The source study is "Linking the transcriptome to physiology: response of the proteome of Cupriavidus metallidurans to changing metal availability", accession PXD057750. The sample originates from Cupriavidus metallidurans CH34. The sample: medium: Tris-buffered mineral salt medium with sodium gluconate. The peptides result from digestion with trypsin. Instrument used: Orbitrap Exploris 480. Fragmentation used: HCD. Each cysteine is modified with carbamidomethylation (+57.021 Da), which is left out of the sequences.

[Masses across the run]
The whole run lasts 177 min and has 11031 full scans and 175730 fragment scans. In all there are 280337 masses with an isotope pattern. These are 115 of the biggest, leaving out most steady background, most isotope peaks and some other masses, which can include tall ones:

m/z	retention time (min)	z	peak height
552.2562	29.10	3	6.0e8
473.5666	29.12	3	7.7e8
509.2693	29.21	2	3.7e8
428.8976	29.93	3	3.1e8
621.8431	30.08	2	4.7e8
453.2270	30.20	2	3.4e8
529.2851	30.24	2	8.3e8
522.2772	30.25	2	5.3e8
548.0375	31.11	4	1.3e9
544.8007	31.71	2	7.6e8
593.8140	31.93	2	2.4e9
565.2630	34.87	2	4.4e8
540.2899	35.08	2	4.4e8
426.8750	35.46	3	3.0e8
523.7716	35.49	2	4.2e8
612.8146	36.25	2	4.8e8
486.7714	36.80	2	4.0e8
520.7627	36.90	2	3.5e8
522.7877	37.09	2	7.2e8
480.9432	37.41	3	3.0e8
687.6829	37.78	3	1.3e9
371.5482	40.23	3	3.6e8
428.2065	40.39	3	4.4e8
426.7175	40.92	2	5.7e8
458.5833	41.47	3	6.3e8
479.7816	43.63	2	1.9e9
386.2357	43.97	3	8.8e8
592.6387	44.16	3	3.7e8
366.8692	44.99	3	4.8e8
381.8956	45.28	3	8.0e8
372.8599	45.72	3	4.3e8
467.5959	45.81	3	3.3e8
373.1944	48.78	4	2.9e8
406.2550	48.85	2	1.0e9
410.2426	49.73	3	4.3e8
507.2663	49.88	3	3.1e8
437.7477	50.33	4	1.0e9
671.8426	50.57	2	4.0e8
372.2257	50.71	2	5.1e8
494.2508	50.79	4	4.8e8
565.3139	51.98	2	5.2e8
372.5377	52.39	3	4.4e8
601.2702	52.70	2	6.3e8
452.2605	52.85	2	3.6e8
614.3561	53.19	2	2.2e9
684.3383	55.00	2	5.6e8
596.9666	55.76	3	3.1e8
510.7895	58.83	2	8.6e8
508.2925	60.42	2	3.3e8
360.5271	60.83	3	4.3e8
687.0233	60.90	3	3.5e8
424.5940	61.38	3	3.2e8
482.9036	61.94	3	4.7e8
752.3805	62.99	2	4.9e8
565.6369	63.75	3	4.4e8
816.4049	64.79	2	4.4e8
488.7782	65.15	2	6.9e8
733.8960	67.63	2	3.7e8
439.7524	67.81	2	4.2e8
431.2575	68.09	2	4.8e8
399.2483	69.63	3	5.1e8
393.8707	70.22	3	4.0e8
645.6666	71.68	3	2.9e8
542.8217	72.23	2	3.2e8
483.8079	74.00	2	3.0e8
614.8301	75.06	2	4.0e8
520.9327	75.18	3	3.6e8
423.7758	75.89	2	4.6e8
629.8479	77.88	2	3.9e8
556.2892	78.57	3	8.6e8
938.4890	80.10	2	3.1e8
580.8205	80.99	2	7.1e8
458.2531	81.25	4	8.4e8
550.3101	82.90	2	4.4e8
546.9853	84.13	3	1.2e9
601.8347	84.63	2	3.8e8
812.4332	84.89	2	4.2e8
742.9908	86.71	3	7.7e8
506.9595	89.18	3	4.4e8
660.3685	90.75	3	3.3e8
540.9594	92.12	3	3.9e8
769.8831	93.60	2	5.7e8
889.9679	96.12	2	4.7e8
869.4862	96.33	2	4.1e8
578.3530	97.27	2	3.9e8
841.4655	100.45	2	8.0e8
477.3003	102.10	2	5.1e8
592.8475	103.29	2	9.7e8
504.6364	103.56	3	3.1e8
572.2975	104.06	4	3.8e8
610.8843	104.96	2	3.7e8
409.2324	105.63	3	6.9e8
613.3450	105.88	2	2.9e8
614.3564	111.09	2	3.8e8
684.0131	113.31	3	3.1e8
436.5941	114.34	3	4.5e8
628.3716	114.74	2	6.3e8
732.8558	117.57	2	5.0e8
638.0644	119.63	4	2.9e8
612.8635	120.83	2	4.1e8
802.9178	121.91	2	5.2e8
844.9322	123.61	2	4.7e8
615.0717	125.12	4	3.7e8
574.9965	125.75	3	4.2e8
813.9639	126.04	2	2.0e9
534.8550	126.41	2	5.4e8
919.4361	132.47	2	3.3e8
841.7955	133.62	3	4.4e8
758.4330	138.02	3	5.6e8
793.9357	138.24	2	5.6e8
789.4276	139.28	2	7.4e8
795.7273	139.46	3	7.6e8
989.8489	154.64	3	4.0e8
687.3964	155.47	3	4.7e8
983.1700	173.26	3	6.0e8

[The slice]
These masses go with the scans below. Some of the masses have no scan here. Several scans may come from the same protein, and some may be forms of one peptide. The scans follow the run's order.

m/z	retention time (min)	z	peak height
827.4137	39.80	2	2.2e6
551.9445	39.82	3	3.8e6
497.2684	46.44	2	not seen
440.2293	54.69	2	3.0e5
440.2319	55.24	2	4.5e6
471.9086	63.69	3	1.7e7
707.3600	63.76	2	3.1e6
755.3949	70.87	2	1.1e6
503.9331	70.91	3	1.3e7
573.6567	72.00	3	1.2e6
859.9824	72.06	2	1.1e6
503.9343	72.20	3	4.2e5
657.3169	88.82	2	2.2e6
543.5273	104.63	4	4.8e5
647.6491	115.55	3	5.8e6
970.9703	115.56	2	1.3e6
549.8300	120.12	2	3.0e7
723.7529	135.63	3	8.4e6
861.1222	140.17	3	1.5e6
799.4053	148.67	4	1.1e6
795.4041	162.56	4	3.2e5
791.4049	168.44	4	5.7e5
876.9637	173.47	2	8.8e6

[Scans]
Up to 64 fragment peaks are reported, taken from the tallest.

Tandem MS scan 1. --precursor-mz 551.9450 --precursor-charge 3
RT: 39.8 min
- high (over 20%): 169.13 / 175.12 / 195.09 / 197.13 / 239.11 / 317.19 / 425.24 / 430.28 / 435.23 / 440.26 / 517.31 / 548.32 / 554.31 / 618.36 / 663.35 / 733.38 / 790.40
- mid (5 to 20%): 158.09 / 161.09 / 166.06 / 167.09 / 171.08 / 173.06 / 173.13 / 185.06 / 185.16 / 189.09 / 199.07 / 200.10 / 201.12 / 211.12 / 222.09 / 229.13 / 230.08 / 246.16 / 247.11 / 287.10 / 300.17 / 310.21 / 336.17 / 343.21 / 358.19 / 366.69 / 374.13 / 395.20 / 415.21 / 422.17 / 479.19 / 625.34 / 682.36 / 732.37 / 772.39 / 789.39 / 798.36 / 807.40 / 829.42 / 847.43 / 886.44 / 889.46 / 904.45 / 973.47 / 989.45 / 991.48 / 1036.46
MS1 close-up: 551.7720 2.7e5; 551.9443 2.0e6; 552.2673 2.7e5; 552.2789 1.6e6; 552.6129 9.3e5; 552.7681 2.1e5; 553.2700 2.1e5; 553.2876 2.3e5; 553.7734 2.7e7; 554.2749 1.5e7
Peptide call: THPVLDSGGGDTSLAAR
Match confidence: 0.99
Other possibilities: n/a
Annotated peaks:
- 158.09: y1-17
- 161.09: int TS-28
- 169.13: int PV-28
- 171.08: int TS-18
- 173.06: int GD
- 173.13: int SL-28
- 175.12: y1
- 189.09: int TS
- 197.13: int PV
- 201.12: int SL
- 211.12: a2
- 229.13: y2-17
- 230.08: int GGD
- 239.11: b2
- 246.16: y2
- 287.10: int GGGD
- 300.17: y3-17
- 310.21: int PVL
- 317.19: y3
- 336.17: b3
- 358.19: y7-18^2
- 366.69: b7-18^2
- 395.20: b8-18^2
- 415.21: y9-18^2
- 425.24: int PVLD
- 430.28: y4
- 435.23: b4
- 517.31: y5
- 548.32: b5
- 618.36: y6
- 663.35: b6
- 732.37: b7-18
- 733.38: y7
- 772.39: y8-18
- 789.39: b8-18
- 790.40: y8
- 807.40: b8
- 829.42: y9-18
- 847.43: y9
- 886.44: y10-18
- 904.45: y10
- 973.47: y11-18
- 991.48: y11
- 1036.46: b11

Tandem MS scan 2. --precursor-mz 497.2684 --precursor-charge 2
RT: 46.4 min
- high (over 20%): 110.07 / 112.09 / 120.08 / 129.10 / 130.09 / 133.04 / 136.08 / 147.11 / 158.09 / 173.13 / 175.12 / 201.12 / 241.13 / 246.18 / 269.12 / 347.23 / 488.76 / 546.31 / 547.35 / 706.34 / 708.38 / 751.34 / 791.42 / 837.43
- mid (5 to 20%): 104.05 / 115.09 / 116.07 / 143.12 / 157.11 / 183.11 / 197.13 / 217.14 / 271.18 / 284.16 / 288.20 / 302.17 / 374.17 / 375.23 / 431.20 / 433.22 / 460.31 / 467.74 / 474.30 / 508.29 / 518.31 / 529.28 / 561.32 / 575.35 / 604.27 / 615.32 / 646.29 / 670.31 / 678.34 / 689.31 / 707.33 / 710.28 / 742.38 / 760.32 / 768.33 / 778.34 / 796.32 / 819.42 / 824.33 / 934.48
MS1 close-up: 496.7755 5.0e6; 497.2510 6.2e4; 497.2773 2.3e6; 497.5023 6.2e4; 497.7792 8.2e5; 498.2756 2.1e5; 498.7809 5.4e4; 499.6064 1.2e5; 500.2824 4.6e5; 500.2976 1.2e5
Peptide call: REFICLR
Match confidence: 0.99
Other possibilities: n/a
Annotated peaks:
- 112.09: imm(R-17)
- 120.08: imm(F)
- 133.04: imm(C(cam))
- 157.11: y1-18
- 158.09: y1-17
- 175.12: y1
- 269.12: b2-17
- 271.18: y2-17
- 288.20: y2
- 431.20: y3-17
- 433.22: b3
- 488.76: p-17^2
- 518.31: a4
- 529.28: b4-17
- 546.31: b4
- 561.32: y4
- 678.34: a5
- 689.31: b5-17
- 706.34: b5
- 708.38: y5
- 819.42: b6
- 837.43: y6

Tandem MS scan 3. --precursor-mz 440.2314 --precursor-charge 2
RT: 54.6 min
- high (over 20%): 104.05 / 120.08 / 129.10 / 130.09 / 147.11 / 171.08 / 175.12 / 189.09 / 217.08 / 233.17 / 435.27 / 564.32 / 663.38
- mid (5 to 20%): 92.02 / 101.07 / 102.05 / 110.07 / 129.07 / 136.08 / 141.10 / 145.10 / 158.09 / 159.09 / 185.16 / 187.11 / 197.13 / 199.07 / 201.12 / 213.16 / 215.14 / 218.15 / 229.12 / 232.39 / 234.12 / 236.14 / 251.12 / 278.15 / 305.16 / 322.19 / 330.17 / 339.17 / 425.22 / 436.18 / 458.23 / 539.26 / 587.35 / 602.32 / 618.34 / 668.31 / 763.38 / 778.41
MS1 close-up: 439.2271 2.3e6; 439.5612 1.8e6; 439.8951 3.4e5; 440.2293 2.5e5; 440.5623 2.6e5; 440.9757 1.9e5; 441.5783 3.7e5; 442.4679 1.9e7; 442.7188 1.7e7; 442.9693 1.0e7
Peptide call: TDVEIFR
Match confidence: 0.99
Other possibilities: n/a
Annotated peaks:
- 102.05: imm(E)
- 120.08: imm(F)
- 158.09: y1-17
- 175.12: y1
- 189.09: a2
- 199.07: b2-18
- 201.12: int VE-28
- 217.08: b2
- 229.12: int VE
- 305.16: y2-17
- 322.19: y2
- 435.27: y3
- 564.32: y4
- 663.38: y5
- 778.41: y6

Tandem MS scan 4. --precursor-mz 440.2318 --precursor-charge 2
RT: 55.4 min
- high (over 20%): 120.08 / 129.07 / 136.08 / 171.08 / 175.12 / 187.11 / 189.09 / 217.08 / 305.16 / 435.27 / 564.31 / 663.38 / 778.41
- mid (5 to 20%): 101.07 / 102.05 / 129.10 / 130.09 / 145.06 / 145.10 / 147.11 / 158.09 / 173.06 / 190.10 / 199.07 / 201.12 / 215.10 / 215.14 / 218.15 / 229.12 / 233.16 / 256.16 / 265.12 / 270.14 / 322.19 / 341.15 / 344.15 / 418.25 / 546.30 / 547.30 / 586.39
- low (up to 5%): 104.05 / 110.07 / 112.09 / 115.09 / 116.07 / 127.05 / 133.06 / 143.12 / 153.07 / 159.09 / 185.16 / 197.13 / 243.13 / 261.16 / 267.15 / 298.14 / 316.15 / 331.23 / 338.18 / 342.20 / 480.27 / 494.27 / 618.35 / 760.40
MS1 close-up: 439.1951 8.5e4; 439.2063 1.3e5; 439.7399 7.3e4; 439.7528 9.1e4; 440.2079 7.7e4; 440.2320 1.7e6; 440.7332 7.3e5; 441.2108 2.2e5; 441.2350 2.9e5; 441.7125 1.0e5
Same precursor as scan 3. Recurring here: that scan's b2, y1, y2, y3, y4, y5 and y6.
Peptide call: TDVEIFR
Match confidence: 0.99
Other possibilities: n/a
Annotated peaks:
- 102.05: imm(E)
- 112.09: imm(R-17)
- 120.08: imm(F)
- 158.09: y1-17
- 175.12: y1
- 187.11: int DV-28
- 189.09: a2
- 199.07: b2-18
- 201.12: int VE-28
- 215.10: int DV
- 215.14: int EI-28
- 217.08: b2
- 229.12: int VE
- 233.16: int IF-28
- 243.13: int EI
- 261.16: int IF
- 298.14: b3-18
- 305.16: y2-17
- 316.15: b3
- 322.19: y2
- 342.20: int VEI
- 344.15: int DVE
- 418.25: y3-17
- 435.27: y3
- 546.30: y4-18
- 564.31: y4
- 663.38: y5
- 760.40: y6-18
- 778.41: y6

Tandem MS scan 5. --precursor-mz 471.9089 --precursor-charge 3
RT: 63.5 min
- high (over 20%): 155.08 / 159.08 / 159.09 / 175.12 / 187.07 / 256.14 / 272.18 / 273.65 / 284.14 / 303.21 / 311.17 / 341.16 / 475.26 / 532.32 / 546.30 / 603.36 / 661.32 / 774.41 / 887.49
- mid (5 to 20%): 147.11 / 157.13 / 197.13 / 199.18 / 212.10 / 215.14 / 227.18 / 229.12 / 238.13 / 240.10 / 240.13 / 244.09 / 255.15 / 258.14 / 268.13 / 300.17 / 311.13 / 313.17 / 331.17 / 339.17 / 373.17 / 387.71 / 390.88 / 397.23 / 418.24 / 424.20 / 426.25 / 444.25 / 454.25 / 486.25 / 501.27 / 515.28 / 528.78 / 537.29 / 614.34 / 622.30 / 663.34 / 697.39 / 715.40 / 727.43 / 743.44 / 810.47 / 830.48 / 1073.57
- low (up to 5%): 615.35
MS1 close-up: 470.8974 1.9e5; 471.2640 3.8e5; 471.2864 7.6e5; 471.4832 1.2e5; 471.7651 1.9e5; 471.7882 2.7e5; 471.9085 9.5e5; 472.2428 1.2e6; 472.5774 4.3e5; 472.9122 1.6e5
Peptide call: GEGPWLIDAGDKR
Match confidence: 0.99
Other possibilities: n/a
Annotated peaks:
- 155.08: int GP
- 159.08: a2
- 159.09: imm(W)
- 175.12: y1
- 187.07: b2
- 199.18: int LI-28
- 227.18: int LI
- 229.12: int ID
- 238.13: y4^2
- 244.09: b3
- 256.14: int PW-28
- 272.18: int WL-28
- 273.65: y5^2
- 284.14: int PW
- 300.17: int WL
- 303.21: y2
- 331.17: y6^2
- 341.16: int GPW
- 387.71: y7^2
- 390.88: y10^3
- 397.23: int PWL
- 418.24: y3
- 444.25: y8^2
- 454.25: int GPWL
- 475.26: y4
- 528.78: y9-17^2
- 537.29: y9^2
- 546.30: y5
- 622.30: b6-18
- 661.32: y6
- 774.41: y7
- 887.49: y8
- 1073.57: y9

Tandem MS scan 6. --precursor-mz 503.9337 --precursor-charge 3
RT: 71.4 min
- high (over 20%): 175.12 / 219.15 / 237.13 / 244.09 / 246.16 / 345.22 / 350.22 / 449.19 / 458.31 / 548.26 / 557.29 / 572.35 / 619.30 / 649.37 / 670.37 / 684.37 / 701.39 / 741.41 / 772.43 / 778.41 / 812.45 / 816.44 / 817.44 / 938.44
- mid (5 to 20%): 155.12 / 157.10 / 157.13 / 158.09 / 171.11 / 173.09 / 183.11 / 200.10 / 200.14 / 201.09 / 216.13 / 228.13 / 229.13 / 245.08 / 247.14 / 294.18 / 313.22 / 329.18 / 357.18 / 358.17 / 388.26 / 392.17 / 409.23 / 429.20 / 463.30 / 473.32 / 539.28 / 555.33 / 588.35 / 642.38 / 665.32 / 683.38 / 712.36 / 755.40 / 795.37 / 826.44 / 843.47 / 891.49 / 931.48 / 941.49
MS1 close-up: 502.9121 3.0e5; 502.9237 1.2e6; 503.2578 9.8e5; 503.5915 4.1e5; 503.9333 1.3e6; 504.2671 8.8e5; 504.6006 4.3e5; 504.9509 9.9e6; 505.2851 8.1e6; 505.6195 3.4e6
Peptide call: VHLIADEIAVGCGR
Match confidence: 0.99
Other possibilities: n/a
Annotated peaks:
- 158.09: y1-17
- 175.12: y1
- 228.13: int AVG
- 237.13: b2
- 350.22: b3
- 392.17: y3
- 429.20: int IADE
- 449.19: y4
- 463.30: b4
- 548.26: y5
- 619.30: y6
- 649.37: b6
- 778.41: b7
- 891.49: b8

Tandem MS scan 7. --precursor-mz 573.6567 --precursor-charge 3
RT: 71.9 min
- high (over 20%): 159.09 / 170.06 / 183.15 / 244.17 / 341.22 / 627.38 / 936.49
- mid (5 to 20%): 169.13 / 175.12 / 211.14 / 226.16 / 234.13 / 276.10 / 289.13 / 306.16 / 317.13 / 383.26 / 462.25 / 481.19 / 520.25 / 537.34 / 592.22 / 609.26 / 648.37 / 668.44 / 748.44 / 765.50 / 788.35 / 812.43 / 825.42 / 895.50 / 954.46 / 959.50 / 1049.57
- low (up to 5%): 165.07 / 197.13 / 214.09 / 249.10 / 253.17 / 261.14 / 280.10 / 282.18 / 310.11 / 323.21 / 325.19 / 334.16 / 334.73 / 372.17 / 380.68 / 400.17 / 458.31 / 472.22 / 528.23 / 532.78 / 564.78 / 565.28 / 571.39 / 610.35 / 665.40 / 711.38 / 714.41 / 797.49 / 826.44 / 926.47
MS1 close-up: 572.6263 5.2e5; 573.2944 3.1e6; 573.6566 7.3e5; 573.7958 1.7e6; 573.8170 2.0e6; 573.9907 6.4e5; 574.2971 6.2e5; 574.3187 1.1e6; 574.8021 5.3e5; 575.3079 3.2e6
Peptide call: LRPDASANEPPLAIVR
Match confidence: 0.90
Other possibilities: n/a
Annotated peaks:
- 175.12: y1
- 253.17: b2-17
- 334.73: y6^2
- 383.26: y7^2
- 458.31: y4
- 571.39: y5
- 610.35: y12-18^2
- 668.44: y6
- 711.38: b7
- 765.50: y7
- 825.42: b8
- 926.47: a9
- 954.46: b9

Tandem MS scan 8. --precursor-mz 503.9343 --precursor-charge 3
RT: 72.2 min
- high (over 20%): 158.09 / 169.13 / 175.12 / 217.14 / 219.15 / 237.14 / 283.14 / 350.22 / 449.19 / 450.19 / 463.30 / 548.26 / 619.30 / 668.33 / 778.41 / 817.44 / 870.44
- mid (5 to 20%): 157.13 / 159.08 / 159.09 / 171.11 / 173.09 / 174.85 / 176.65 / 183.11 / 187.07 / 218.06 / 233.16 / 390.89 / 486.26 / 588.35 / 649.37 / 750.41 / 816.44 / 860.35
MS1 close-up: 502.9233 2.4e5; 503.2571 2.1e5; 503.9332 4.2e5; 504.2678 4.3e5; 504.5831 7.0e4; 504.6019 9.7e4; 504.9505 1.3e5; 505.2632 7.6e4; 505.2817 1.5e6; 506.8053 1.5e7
The same precursor as scan 6. The peaks in common include that scan's b3, b4, b6, b7, y1, y4, y5 and y6.
Peptide call: VHLIADEIAVGCGR
Match confidence: 0.99
Other possibilities: n/a
Annotated peaks:
- 158.09: y1-17
- 171.11: int AV
- 175.12: y1
- 218.06: int GC
- 237.14: b2
- 350.22: b3
- 449.19: y4
- 463.30: b4
- 548.26: y5
- 619.30: y6
- 649.37: b6
- 668.33: b13^2
- 778.41: b7

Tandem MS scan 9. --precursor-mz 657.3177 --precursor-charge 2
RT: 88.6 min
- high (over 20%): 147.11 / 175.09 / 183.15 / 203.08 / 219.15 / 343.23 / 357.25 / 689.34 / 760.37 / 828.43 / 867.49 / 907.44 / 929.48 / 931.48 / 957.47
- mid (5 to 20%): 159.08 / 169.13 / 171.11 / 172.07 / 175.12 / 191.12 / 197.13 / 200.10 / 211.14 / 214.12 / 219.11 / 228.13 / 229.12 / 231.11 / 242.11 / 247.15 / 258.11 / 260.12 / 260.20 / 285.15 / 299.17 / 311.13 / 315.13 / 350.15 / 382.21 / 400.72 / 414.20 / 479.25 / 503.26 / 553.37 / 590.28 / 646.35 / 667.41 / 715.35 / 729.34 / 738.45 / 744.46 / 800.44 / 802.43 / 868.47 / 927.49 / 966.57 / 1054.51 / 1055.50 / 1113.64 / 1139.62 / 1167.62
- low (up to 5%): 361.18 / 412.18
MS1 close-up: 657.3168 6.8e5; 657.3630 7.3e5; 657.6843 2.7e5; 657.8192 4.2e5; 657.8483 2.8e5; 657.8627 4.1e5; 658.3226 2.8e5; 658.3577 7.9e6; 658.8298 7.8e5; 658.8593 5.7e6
Peptide call: TGTFFAWEQAR
Match confidence: 0.90
Other possibilities: n/a
Annotated peaks:
- 159.08: b2
- 175.12: y1
- 242.11: b3-18
- 260.12: b3
- 503.26: y4
- 689.34: y5
- 760.37: y6
- 907.44: y7
- 1054.51: y8

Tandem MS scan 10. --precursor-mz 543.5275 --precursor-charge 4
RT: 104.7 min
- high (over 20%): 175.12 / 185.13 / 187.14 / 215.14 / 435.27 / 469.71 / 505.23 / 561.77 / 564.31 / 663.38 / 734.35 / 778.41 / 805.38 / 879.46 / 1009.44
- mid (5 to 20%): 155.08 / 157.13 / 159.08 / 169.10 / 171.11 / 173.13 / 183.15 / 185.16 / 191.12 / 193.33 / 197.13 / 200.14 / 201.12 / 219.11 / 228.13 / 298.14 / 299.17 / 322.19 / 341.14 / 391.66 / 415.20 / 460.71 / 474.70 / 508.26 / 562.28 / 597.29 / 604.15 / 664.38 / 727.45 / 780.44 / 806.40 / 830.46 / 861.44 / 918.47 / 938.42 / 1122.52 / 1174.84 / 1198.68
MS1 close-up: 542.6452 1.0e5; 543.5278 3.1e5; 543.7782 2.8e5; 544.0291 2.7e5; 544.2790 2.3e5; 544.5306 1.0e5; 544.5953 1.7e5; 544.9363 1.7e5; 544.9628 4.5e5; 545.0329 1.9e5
Compared with scan 4, the neutral mass is about 1291.63 Da heavier. The peaks in common include that scan's y1, y2, y3, y4, y5 and y6.
Peptide call: HGYHGETVGALAVTDVEIFR
Match confidence: 0.99
Other possibilities: n/a
Annotated peaks:
- 157.13: int AL-28
- 171.11: int AV
- 173.13: int TV-28
- 175.12: y1
- 185.13: int AL
- 201.12: int TV
- 228.13: int VGA
- 322.19: y2
- 341.14: b6^2
- 391.66: b7^2
- 435.27: y3
- 460.71: b9-18^2
- 469.71: b9^2
- 505.23: b10^2
- 561.77: b11^2
- 564.31: y4
- 597.29: b12^2
- 663.38: y5
- 778.41: y6
- 861.44: y7-18
- 879.46: y7
- 938.42: b9
- 1009.44: b10
- 1122.52: b11

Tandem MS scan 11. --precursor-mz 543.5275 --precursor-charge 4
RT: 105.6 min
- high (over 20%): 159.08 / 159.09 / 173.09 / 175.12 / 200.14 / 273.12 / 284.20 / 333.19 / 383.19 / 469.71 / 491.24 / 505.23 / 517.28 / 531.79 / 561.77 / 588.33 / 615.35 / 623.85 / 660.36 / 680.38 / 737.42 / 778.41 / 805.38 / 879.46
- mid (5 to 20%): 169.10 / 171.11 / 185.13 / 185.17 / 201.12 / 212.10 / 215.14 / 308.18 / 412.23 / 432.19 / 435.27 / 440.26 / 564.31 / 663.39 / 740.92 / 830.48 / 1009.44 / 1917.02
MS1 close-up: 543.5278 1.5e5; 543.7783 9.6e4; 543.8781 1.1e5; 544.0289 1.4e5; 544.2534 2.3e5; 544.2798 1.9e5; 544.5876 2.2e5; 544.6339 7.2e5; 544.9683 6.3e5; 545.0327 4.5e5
Same precursor as scan 10. The peaks in common include that scan's b10^2, b11^2, y1, y3, y4, y5, y6 and y7.
Peptide call: HGYHGETVGALAVTDVEIFR
Match confidence: 0.90
Other possibilities: n/a
Annotated peaks:
- 175.12: y1
- 284.20: int LAV
- 432.19: b8-18^2
- 435.27: y3
- 469.71: b9^2
- 505.23: b10^2
- 561.77: b11^2
- 564.31: y4
- 663.39: y5
- 778.41: y6
- 879.46: y7
- 1009.44: b10

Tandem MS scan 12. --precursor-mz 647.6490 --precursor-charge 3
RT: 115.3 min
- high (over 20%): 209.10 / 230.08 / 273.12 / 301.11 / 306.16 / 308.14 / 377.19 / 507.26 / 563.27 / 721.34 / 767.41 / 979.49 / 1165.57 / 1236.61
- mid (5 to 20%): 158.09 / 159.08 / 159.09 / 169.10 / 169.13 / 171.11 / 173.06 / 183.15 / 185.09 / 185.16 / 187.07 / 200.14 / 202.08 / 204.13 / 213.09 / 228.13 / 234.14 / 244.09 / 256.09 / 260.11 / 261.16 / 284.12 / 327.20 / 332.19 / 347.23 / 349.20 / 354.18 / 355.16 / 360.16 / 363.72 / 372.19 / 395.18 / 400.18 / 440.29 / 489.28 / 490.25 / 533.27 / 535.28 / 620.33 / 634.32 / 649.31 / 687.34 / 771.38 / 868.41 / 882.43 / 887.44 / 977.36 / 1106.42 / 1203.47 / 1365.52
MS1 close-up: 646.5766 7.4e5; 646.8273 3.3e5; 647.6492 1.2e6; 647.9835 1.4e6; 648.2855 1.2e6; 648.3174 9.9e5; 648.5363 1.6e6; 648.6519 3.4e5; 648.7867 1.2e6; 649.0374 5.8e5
Peptide call: GGDAVPAHAWPDFLCLSK
Match confidence: 0.99
Other possibilities: n/a
Annotated peaks:
- 159.08: int DA-28
- 159.09: imm(W)
- 169.10: int PA
- 171.11: int AV
- 173.06: int GD
- 185.09: int PD-28
- 187.07: int DA
- 202.08: a3
- 209.10: int AH
- 213.09: int PD
- 230.08: b3
- 234.14: y2
- 244.09: int GDA
- 273.12: a4
- 301.11: b4
- 306.16: int PAH
- 347.23: y3
- 360.16: int PDF
- 372.19: a5
- 377.19: int PAHA
- 395.18: int HAW
- 400.18: b5
- 490.25: y8^2
- 507.26: y4
- 563.27: int PAHAW
- 687.34: y11^2
- 767.41: y6
- 771.38: y13^2
- 882.43: y7
- 979.49: y8
- 1165.57: y9
- 1236.61: y10

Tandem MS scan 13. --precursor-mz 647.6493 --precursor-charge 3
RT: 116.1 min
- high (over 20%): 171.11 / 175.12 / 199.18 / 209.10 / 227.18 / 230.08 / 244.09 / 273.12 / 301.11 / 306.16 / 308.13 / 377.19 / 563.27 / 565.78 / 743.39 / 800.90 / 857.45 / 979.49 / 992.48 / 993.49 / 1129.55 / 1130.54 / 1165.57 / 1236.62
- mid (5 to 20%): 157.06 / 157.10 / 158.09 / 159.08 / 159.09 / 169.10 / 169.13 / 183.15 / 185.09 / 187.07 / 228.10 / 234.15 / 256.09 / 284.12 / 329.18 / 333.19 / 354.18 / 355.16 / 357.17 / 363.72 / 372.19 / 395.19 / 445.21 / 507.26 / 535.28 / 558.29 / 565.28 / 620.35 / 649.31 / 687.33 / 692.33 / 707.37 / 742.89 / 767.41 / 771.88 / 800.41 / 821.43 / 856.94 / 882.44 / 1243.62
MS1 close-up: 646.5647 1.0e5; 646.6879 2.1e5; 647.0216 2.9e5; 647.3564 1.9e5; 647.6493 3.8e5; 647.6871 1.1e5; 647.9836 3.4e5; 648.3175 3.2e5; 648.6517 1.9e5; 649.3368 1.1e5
Same precursor as scan 12. Shared peaks include scan 12's y2, y4, y6, y7, y8, y9, y10 and y11^2.
Peptide call: GGDAVPAHAWPDFLCLSK
Match confidence: 0.99
Other possibilities: n/a
Annotated peaks:
- 159.09: imm(W)
- 230.08: b3
- 234.15: y2
- 244.09: int GDA
- 273.12: a4
- 301.11: b4
- 306.16: int PAH
- 377.19: int PAHA
- 395.19: int HAW
- 507.26: y4
- 620.35: y5
- 687.33: y11^2
- 767.41: y6
- 882.44: y7
- 979.49: y8
- 1165.57: y9
- 1236.62: y10

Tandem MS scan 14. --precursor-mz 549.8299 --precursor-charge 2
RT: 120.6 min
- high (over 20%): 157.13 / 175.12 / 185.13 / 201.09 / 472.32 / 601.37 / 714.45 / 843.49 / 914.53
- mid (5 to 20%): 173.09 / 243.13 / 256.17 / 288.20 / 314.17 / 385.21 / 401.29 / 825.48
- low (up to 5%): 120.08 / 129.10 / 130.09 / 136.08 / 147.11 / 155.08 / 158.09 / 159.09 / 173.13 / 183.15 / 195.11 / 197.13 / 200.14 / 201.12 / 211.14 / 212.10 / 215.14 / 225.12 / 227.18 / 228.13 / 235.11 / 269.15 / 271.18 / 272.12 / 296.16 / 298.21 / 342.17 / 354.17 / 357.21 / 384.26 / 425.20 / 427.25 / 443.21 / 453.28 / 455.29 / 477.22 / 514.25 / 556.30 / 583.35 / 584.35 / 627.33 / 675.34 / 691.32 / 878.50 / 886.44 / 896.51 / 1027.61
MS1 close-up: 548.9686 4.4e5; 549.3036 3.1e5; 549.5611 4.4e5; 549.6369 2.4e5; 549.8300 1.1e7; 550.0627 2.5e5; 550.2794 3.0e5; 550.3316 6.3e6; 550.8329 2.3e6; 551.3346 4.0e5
Peptide call: ALAELEALLR
Match confidence: 0.99
Other possibilities: n/a
Annotated peaks:
- 157.13: a2
- 158.09: y1-17
- 173.09: int AE-28
- 175.12: y1
- 185.13: b2
- 201.09: int AE
- 215.14: int EL-28
- 225.12: int EL-18
- 227.18: int LL
- 243.13: int EL
- 256.17: b3
- 271.18: y2-17
- 288.20: y2
- 296.16: int LAE-18
- 298.21: int ALL
- 314.17: int LAE
- 357.21: a4
- 384.26: y3-17
- 385.21: b4
- 401.29: y3
- 427.25: int LAEL
- 443.21: int AELE
- 455.29: y4-17
- 472.32: y4
- 583.35: y5-18
- 601.37: y5
- 627.33: b6
- 714.45: y6
- 825.48: y7-18
- 843.49: y7
- 914.53: y8
- 1027.61: y9

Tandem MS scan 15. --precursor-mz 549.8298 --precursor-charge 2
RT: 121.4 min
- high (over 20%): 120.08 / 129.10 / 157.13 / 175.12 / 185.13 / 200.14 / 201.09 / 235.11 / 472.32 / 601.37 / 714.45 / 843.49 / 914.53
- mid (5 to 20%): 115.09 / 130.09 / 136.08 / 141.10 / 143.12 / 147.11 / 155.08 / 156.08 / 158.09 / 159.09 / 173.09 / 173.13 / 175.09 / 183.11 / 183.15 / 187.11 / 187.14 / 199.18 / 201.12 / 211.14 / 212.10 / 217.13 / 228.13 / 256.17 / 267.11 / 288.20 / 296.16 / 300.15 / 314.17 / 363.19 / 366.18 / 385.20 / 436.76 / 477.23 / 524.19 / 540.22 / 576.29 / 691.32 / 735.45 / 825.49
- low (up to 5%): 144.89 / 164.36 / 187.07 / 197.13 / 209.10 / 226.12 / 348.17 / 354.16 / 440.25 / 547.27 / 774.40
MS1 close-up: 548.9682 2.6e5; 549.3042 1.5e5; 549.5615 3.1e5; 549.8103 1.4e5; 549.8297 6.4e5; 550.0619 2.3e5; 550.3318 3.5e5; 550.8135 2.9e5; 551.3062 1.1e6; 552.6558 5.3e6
The same precursor as scan 14. Recurring here: scan 14's b4, y1, y2, y4, y5, y6, y7 and y8.
Peptide call: ALAELEALLR
Match confidence: 0.99
Other possibilities: n/a
Annotated peaks:
- 157.13: a2
- 158.09: y1-17
- 173.09: int AE-28
- 175.12: y1
- 185.13: b2
- 201.09: int AE
- 256.17: b3
- 288.20: y2
- 296.16: int LAE-18
- 314.17: int LAE
- 385.20: b4
- 472.32: y4
- 601.37: y5
- 714.45: y6
- 825.49: y7-18
- 843.49: y7
- 914.53: y8

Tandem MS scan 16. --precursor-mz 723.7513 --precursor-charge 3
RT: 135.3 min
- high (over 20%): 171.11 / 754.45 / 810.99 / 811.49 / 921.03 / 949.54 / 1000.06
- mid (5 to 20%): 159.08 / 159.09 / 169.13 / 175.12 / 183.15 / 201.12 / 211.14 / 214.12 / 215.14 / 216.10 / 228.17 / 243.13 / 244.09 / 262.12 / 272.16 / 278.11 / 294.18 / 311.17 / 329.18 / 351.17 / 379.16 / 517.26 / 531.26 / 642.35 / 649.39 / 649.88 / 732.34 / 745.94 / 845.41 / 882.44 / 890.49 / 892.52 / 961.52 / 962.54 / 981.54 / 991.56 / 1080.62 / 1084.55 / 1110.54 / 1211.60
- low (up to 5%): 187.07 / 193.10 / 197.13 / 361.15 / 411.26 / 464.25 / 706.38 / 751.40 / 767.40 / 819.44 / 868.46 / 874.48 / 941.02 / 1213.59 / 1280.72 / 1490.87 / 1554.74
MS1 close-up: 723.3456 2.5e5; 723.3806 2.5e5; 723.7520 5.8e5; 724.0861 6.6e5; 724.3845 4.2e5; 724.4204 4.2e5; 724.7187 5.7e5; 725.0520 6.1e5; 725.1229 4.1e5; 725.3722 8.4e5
Peptide call: GITGGYLPLSLVLSRPEIQR
Match confidence: 0.90
Other possibilities: n/a
Annotated peaks:
- 159.08: int TG
- 171.11: b2
- 175.12: y1
- 183.15: int LP-28
- 197.13: int IT-18
- 201.12: int LS
- 211.14: int LP
- 215.14: int IT
- 216.10: int TGG
- 243.13: int EI
- 272.16: b3
- 278.11: int GGY
- 311.17: b4-18
- 329.18: b4
- 379.16: int TGGY
- 411.26: int LPLS
- 531.26: b6-18
- 642.35: y5
- 649.39: y11^2
- 745.94: y13-17^2
- 754.45: y13^2
- 810.99: y14^2
- 811.49: y14^2 isotope
- 868.46: y7-17
- 892.52: y15^2
- 921.03: y16^2
- 941.02: y17-17^2
- 949.54: y17^2
- 981.54: y8-17
- 991.56: y18-17^2
- 1000.06: y18^2
- 1080.62: y9-17
- 1280.72: y11-17
- 1490.87: y13-17

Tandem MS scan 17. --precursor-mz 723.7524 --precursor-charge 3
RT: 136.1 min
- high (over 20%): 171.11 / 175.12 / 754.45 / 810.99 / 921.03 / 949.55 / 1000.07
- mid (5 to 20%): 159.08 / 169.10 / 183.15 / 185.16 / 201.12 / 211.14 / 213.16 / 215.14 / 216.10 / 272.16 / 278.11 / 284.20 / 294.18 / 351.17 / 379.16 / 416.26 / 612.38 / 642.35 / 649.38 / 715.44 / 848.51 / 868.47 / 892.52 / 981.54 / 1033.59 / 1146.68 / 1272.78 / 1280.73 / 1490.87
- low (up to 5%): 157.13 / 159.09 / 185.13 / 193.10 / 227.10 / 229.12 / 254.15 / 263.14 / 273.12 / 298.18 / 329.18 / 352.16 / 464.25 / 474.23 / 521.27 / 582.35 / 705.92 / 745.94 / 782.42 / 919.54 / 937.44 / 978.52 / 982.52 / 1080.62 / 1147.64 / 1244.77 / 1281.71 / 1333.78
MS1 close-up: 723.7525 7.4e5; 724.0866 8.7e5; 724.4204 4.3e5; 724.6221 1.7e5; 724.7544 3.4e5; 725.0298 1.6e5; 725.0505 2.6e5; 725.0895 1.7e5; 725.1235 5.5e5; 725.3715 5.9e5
Same precursor as scan 16. Recurring here: scan 16's y5, y11^2, y13^2, y14^2, y15^2, y16^2, y17^2 and y18^2.
Peptide call: GITGGYLPLSLVLSRPEIQR
Match confidence: 0.99
Other possibilities: n/a
Annotated peaks:
- 159.08: int TG
- 171.11: b2
- 175.12: y1
- 183.15: int LP-28
- 185.16: int LV-28
- 201.12: int LS
- 211.14: int LP
- 213.16: int LV
- 215.14: int IT
- 216.10: int TGG
- 227.10: int PE
- 254.15: b3-18
- 272.16: b3
- 278.11: int GGY
- 298.18: int PLS
- 329.18: b4
- 379.16: int TGGY
- 416.26: y3
- 642.35: y5
- 649.38: y11^2
- 705.92: y12^2
- 745.94: y13-17^2
- 754.45: y13^2
- 810.99: y14^2
- 868.47: y7-17
- 892.52: y15^2
- 921.03: y16^2
- 949.55: y17^2
- 981.54: y8-17
- 1000.07: y18^2
- 1080.62: y9-17
- 1280.73: y11-17
- 1490.87: y13-17

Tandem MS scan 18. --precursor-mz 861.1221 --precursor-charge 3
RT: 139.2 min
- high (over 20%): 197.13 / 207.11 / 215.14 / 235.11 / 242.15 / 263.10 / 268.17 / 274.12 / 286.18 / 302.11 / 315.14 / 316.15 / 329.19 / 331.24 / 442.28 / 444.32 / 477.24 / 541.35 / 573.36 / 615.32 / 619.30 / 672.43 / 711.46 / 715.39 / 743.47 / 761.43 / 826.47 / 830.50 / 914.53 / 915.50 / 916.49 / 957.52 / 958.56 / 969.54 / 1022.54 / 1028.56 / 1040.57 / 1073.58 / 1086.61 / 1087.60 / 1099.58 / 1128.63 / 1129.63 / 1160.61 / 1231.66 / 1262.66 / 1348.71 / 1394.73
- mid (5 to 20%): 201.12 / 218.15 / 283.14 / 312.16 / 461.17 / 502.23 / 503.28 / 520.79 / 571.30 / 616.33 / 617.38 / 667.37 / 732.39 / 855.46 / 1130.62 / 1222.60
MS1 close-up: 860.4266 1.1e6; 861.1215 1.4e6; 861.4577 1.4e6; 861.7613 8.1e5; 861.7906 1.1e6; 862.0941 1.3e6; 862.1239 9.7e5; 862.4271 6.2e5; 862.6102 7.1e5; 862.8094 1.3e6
Peptide call: LTALTGGALGNAFYASDGASAVEIALK
Match confidence: 0.98
Other possibilities: n/a
Annotated peaks:
- 197.13: b2-18
- 215.14: b2
- 242.15: int GAL
- 268.17: b3-18
- 286.18: b3
- 331.24: y3
- 444.32: y4
- 573.36: y5
- 616.33: y13^2
- 667.37: b8-18
- 672.43: y6
- 743.47: y7
- 830.50: y8
- 958.56: y10
- 969.54: b11
- 1040.57: b12
- 1073.58: y11
- 1160.61: y12
- 1231.66: y13
- 1394.73: y14
Likely interfering peptide: YIDQVIGGTNCVYAAMNGLVLPGR, 3+, precursor 861.10. Ions: y3 329.19, y4 442.28, y7 711.46, b6 732.39

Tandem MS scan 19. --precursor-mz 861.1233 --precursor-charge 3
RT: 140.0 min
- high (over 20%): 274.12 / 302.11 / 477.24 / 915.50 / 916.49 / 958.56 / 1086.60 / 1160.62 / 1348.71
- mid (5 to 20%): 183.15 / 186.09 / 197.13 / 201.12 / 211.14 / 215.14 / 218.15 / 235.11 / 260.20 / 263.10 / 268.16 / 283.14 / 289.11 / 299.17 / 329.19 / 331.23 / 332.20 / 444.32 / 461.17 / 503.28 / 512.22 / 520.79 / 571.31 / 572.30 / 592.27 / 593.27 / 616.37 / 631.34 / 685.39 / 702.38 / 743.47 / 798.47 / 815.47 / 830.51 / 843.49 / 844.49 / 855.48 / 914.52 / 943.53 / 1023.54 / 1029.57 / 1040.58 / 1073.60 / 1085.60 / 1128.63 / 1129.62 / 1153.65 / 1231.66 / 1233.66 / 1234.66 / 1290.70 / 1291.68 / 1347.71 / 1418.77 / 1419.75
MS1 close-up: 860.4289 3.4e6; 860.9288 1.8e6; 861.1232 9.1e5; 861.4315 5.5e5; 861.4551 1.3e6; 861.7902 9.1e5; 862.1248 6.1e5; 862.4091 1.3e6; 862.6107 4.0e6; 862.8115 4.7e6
The same precursor as scan 18. The peaks in common include scan 18's y3, y4, y7, y8, y10, y11, y12 and y13.
Peptide call: LTALTGGALGNAFYASDGASAVEIALK
Match confidence: 0.99
Other possibilities: n/a
Annotated peaks:
- 186.09: int GGA
- 197.13: b2-18
- 215.14: b2
- 260.20: y2
- 268.16: b3-18
- 299.17: int GGAL
- 331.23: y3
- 444.32: y4
- 572.30: y12-17^2
- 685.39: b8
- 743.47: y7
- 798.47: b9
- 830.51: y8
- 958.56: y10
- 1040.58: b12
- 1073.60: y11
- 1160.62: y12
- 1231.66: y13
Likely interfering peptide: DWAGGFGLPLLDSQSR, 2+, precursor 859.93. Ions: b2 302.11, y4 477.24, y5 592.27, y8 915.50, y10 1085.60

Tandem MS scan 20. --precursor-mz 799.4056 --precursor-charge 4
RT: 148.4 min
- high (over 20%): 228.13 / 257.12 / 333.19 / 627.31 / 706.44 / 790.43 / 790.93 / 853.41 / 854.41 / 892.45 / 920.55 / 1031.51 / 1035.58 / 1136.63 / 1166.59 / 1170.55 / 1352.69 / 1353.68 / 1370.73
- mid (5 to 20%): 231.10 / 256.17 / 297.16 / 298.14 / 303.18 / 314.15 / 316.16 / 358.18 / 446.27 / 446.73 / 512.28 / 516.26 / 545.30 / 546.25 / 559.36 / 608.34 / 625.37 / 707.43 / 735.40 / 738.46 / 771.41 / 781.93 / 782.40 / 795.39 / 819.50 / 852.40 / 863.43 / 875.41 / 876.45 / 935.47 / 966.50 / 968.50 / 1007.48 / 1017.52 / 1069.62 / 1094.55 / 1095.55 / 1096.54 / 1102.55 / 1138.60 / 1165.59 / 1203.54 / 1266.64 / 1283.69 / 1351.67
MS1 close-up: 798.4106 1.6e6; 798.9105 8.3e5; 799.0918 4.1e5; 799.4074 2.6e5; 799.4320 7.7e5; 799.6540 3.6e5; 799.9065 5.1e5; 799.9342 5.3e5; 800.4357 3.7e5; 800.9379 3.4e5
Peptide call: AGQIAALIVEPLVQGAAGM[Oxidation]AM[Oxidation]YDPSYLEGAR
Match confidence: 0.90
Other possibilities: n/a
Annotated peaks:
- 256.17: int IAA
- 257.12: b3
- 303.18: y3
- 446.73: y8^2
- 512.28: b6
- 545.30: y5
- 608.34: b7-17
- 625.37: b7
- 738.46: b8
- 795.39: y7
- 819.50: b9-18
- 875.41: y8-17
- 892.45: y8
- 1007.48: y9
- 1170.55: y10
Likely interfering peptide: QVSFTDTIFIIGTR, 2+, precursor 799.43. Ions: b2 228.13, y3 333.19, y4 446.27, y5 559.36, y8 920.55, y9 1035.58, y10 1136.63, y12 1370.73

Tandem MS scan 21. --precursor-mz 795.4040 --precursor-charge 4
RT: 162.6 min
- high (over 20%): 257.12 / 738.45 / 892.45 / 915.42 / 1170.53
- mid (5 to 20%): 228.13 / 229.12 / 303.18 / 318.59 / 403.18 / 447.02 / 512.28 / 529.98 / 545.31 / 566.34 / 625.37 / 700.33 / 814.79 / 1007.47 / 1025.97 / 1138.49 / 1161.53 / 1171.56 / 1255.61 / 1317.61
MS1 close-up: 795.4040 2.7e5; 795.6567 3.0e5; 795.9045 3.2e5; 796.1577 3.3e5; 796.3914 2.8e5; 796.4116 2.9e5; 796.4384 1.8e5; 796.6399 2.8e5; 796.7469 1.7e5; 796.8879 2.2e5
Peptide call: AGQIAALIVEPLVQGAAGMAM[Oxidation]YDPSYLEGAR
Match confidence: 0.45
Other possibilities: AGQIAALIVEPLVQGAAGM[Oxidation]AMYDPSYLEGAR, probability 0.45
These differ only in where the modification sits.
Annotated peaks, taking the likeliest candidate:
- 228.13: int VQ
- 229.12: int VE
- 257.12: b3
- 303.18: y3
- 512.28: b6
- 545.31: y5
- 625.37: b7
- 738.45: b8
- 892.45: y8
- 1007.47: y9
- 1170.53: y10

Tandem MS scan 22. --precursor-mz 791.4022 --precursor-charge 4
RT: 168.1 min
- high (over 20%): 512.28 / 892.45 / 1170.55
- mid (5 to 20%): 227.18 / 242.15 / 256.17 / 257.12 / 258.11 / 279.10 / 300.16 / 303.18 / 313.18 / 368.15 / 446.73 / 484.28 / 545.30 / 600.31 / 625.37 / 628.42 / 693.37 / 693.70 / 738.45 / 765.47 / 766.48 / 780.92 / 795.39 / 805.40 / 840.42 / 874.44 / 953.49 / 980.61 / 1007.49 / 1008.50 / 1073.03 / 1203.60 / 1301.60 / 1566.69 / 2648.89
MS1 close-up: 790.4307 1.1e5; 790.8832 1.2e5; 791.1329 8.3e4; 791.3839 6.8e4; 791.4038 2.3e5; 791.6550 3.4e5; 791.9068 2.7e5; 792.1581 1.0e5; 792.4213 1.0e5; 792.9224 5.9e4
Against scan 20, the neutral mass is about 32.01 Da lighter. Shared peaks include that scan's b8, y3, y5, y7, y8, y8^2, y9 and y10.
Peptide call: AGQIAALIVEPLVQGAAGMAMYDPSYLEGAR
Match confidence: 0.90
Other possibilities: n/a
Annotated peaks:
- 227.18: int LI
- 242.15: int QI
- 256.17: int IAA
- 257.12: b3
- 258.11: int EGA
- 279.10: int YD
- 300.16: int LEG
- 303.18: y3
- 313.18: int QIA
- 446.73: y8^2
- 512.28: b6
- 545.30: y5
- 625.37: b7
- 738.45: b8
- 795.39: y7
- 874.44: y8-18
- 892.45: y8
- 1007.49: y9
- 1170.55: y10
- 1301.60: y11

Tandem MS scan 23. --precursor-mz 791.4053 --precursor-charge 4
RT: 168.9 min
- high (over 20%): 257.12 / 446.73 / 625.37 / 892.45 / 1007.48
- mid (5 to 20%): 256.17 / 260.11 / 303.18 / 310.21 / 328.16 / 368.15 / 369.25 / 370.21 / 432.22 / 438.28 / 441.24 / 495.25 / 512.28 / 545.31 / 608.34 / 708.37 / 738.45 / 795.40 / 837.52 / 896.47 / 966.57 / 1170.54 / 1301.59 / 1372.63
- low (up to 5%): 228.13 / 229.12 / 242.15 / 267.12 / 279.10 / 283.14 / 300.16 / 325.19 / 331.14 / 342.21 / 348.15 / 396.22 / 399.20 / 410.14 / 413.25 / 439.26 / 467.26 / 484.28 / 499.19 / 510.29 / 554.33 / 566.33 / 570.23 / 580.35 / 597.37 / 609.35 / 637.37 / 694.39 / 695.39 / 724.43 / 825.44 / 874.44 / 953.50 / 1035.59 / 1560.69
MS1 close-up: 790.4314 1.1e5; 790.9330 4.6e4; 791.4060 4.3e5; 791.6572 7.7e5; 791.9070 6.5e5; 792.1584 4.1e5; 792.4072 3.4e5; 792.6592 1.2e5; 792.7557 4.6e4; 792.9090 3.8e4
Same precursor as scan 22. The peaks in common include scan 22's y3, y5, y7, y8, y8^2, y9, y10 and y11.
Peptide call: AGQIAALIVEPLVQGAAGMAMYDPSYLEGAR
Match confidence: 0.99
Other possibilities: n/a
Annotated peaks:
- 228.13: int VQ
- 229.12: int VE
- 242.15: int QI
- 256.17: int IAA
- 257.12: b3
- 260.11: int AGM
- 279.10: int YD
- 300.16: int LEG
- 303.18: y3
- 310.21: int PLV
- 328.16: int QGAA
- 331.14: int AAGM
- 342.21: a4
- 348.15: int PSY
- 369.25: int IAAL
- 370.21: b4
- 410.14: int MYD
- 413.25: a5
- 432.22: y4
- 441.24: b5
- 446.73: y8^2
- 484.28: a6
- 495.25: b6-17
- 512.28: b6
- 545.31: y5
- 566.33: int PLVQGA
- 597.37: a7
- 608.34: b7-17
- 625.37: b7
- 708.37: y6
- 738.45: b8
- 795.40: y7
- 837.52: b9
- 874.44: y8-18
- 892.45: y8
- 966.57: b10
- 1007.48: y9
- 1170.54: y10
- 1301.59: y11
- 1372.63: y12
- 1560.69: y14

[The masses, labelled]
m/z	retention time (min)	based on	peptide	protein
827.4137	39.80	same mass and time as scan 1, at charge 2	THPVLDSGGGDTSLAAR	bioA
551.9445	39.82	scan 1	THPVLDSGGGDTSLAAR	bioA
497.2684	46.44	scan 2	REFICLR	bioA
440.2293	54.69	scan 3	TDVEIFR	bioA
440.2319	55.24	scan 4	TDVEIFR	bioA
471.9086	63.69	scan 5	GEGPWLIDAGDKR	bioA
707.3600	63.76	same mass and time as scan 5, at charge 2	GEGPWLIDAGDKR	bioA
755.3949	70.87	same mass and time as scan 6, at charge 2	VHLIADEIAVGCGR	bioA
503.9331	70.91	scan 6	VHLIADEIAVGCGR	bioA
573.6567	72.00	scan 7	LRPDASANEPPLAIVR	bioA
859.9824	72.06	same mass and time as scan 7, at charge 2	LRPDASANEPPLAIVR	bioA
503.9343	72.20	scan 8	VHLIADEIAVGCGR	bioA
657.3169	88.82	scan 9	TGTFFAWEQAR	bioA
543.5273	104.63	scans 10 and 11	HGYHGETVGALAVTDVEIFR	bioA
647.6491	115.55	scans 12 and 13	GGDAVPAHAWPDFLCLSK	bioA
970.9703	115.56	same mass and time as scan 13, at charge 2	GGDAVPAHAWPDFLCLSK	bioA
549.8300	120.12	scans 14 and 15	ALAELEALLR	bioA
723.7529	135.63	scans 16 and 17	GITGGYLPLSLVLSRPEIQR	bioA
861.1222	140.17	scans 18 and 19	LTALTGGALGNAFYASDGASAVEIALK	bioA
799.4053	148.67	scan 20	AGQIAALIVEPLVQGAAGM[Oxidation]AM[Oxidation]YDPSYLEGAR	bioA
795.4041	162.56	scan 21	AGQIAALIVEPLVQGAAGMAM[Oxidation]YDPSYLEGAR (site uncertain)	bioA
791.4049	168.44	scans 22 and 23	AGQIAALIVEPLVQGAAGMAMYDPSYLEGAR	bioA
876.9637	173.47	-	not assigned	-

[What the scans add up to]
- Scans 1, 2, 3, 4, 5, 6, 7, 8, 9, 10, 11, 12, 13, 14, 15, 16, 17, 18, 19, 20, 21, 22 and 23: 13 peptides of Adenosylmethionine-8-amino-7-oxononanoate aminotransferase (bioA, Q1LS76). These scans cover residues 22-38, 50-78, 129-155, 170-196, 230-239, 242-272 and 280-342 of its 488 residues.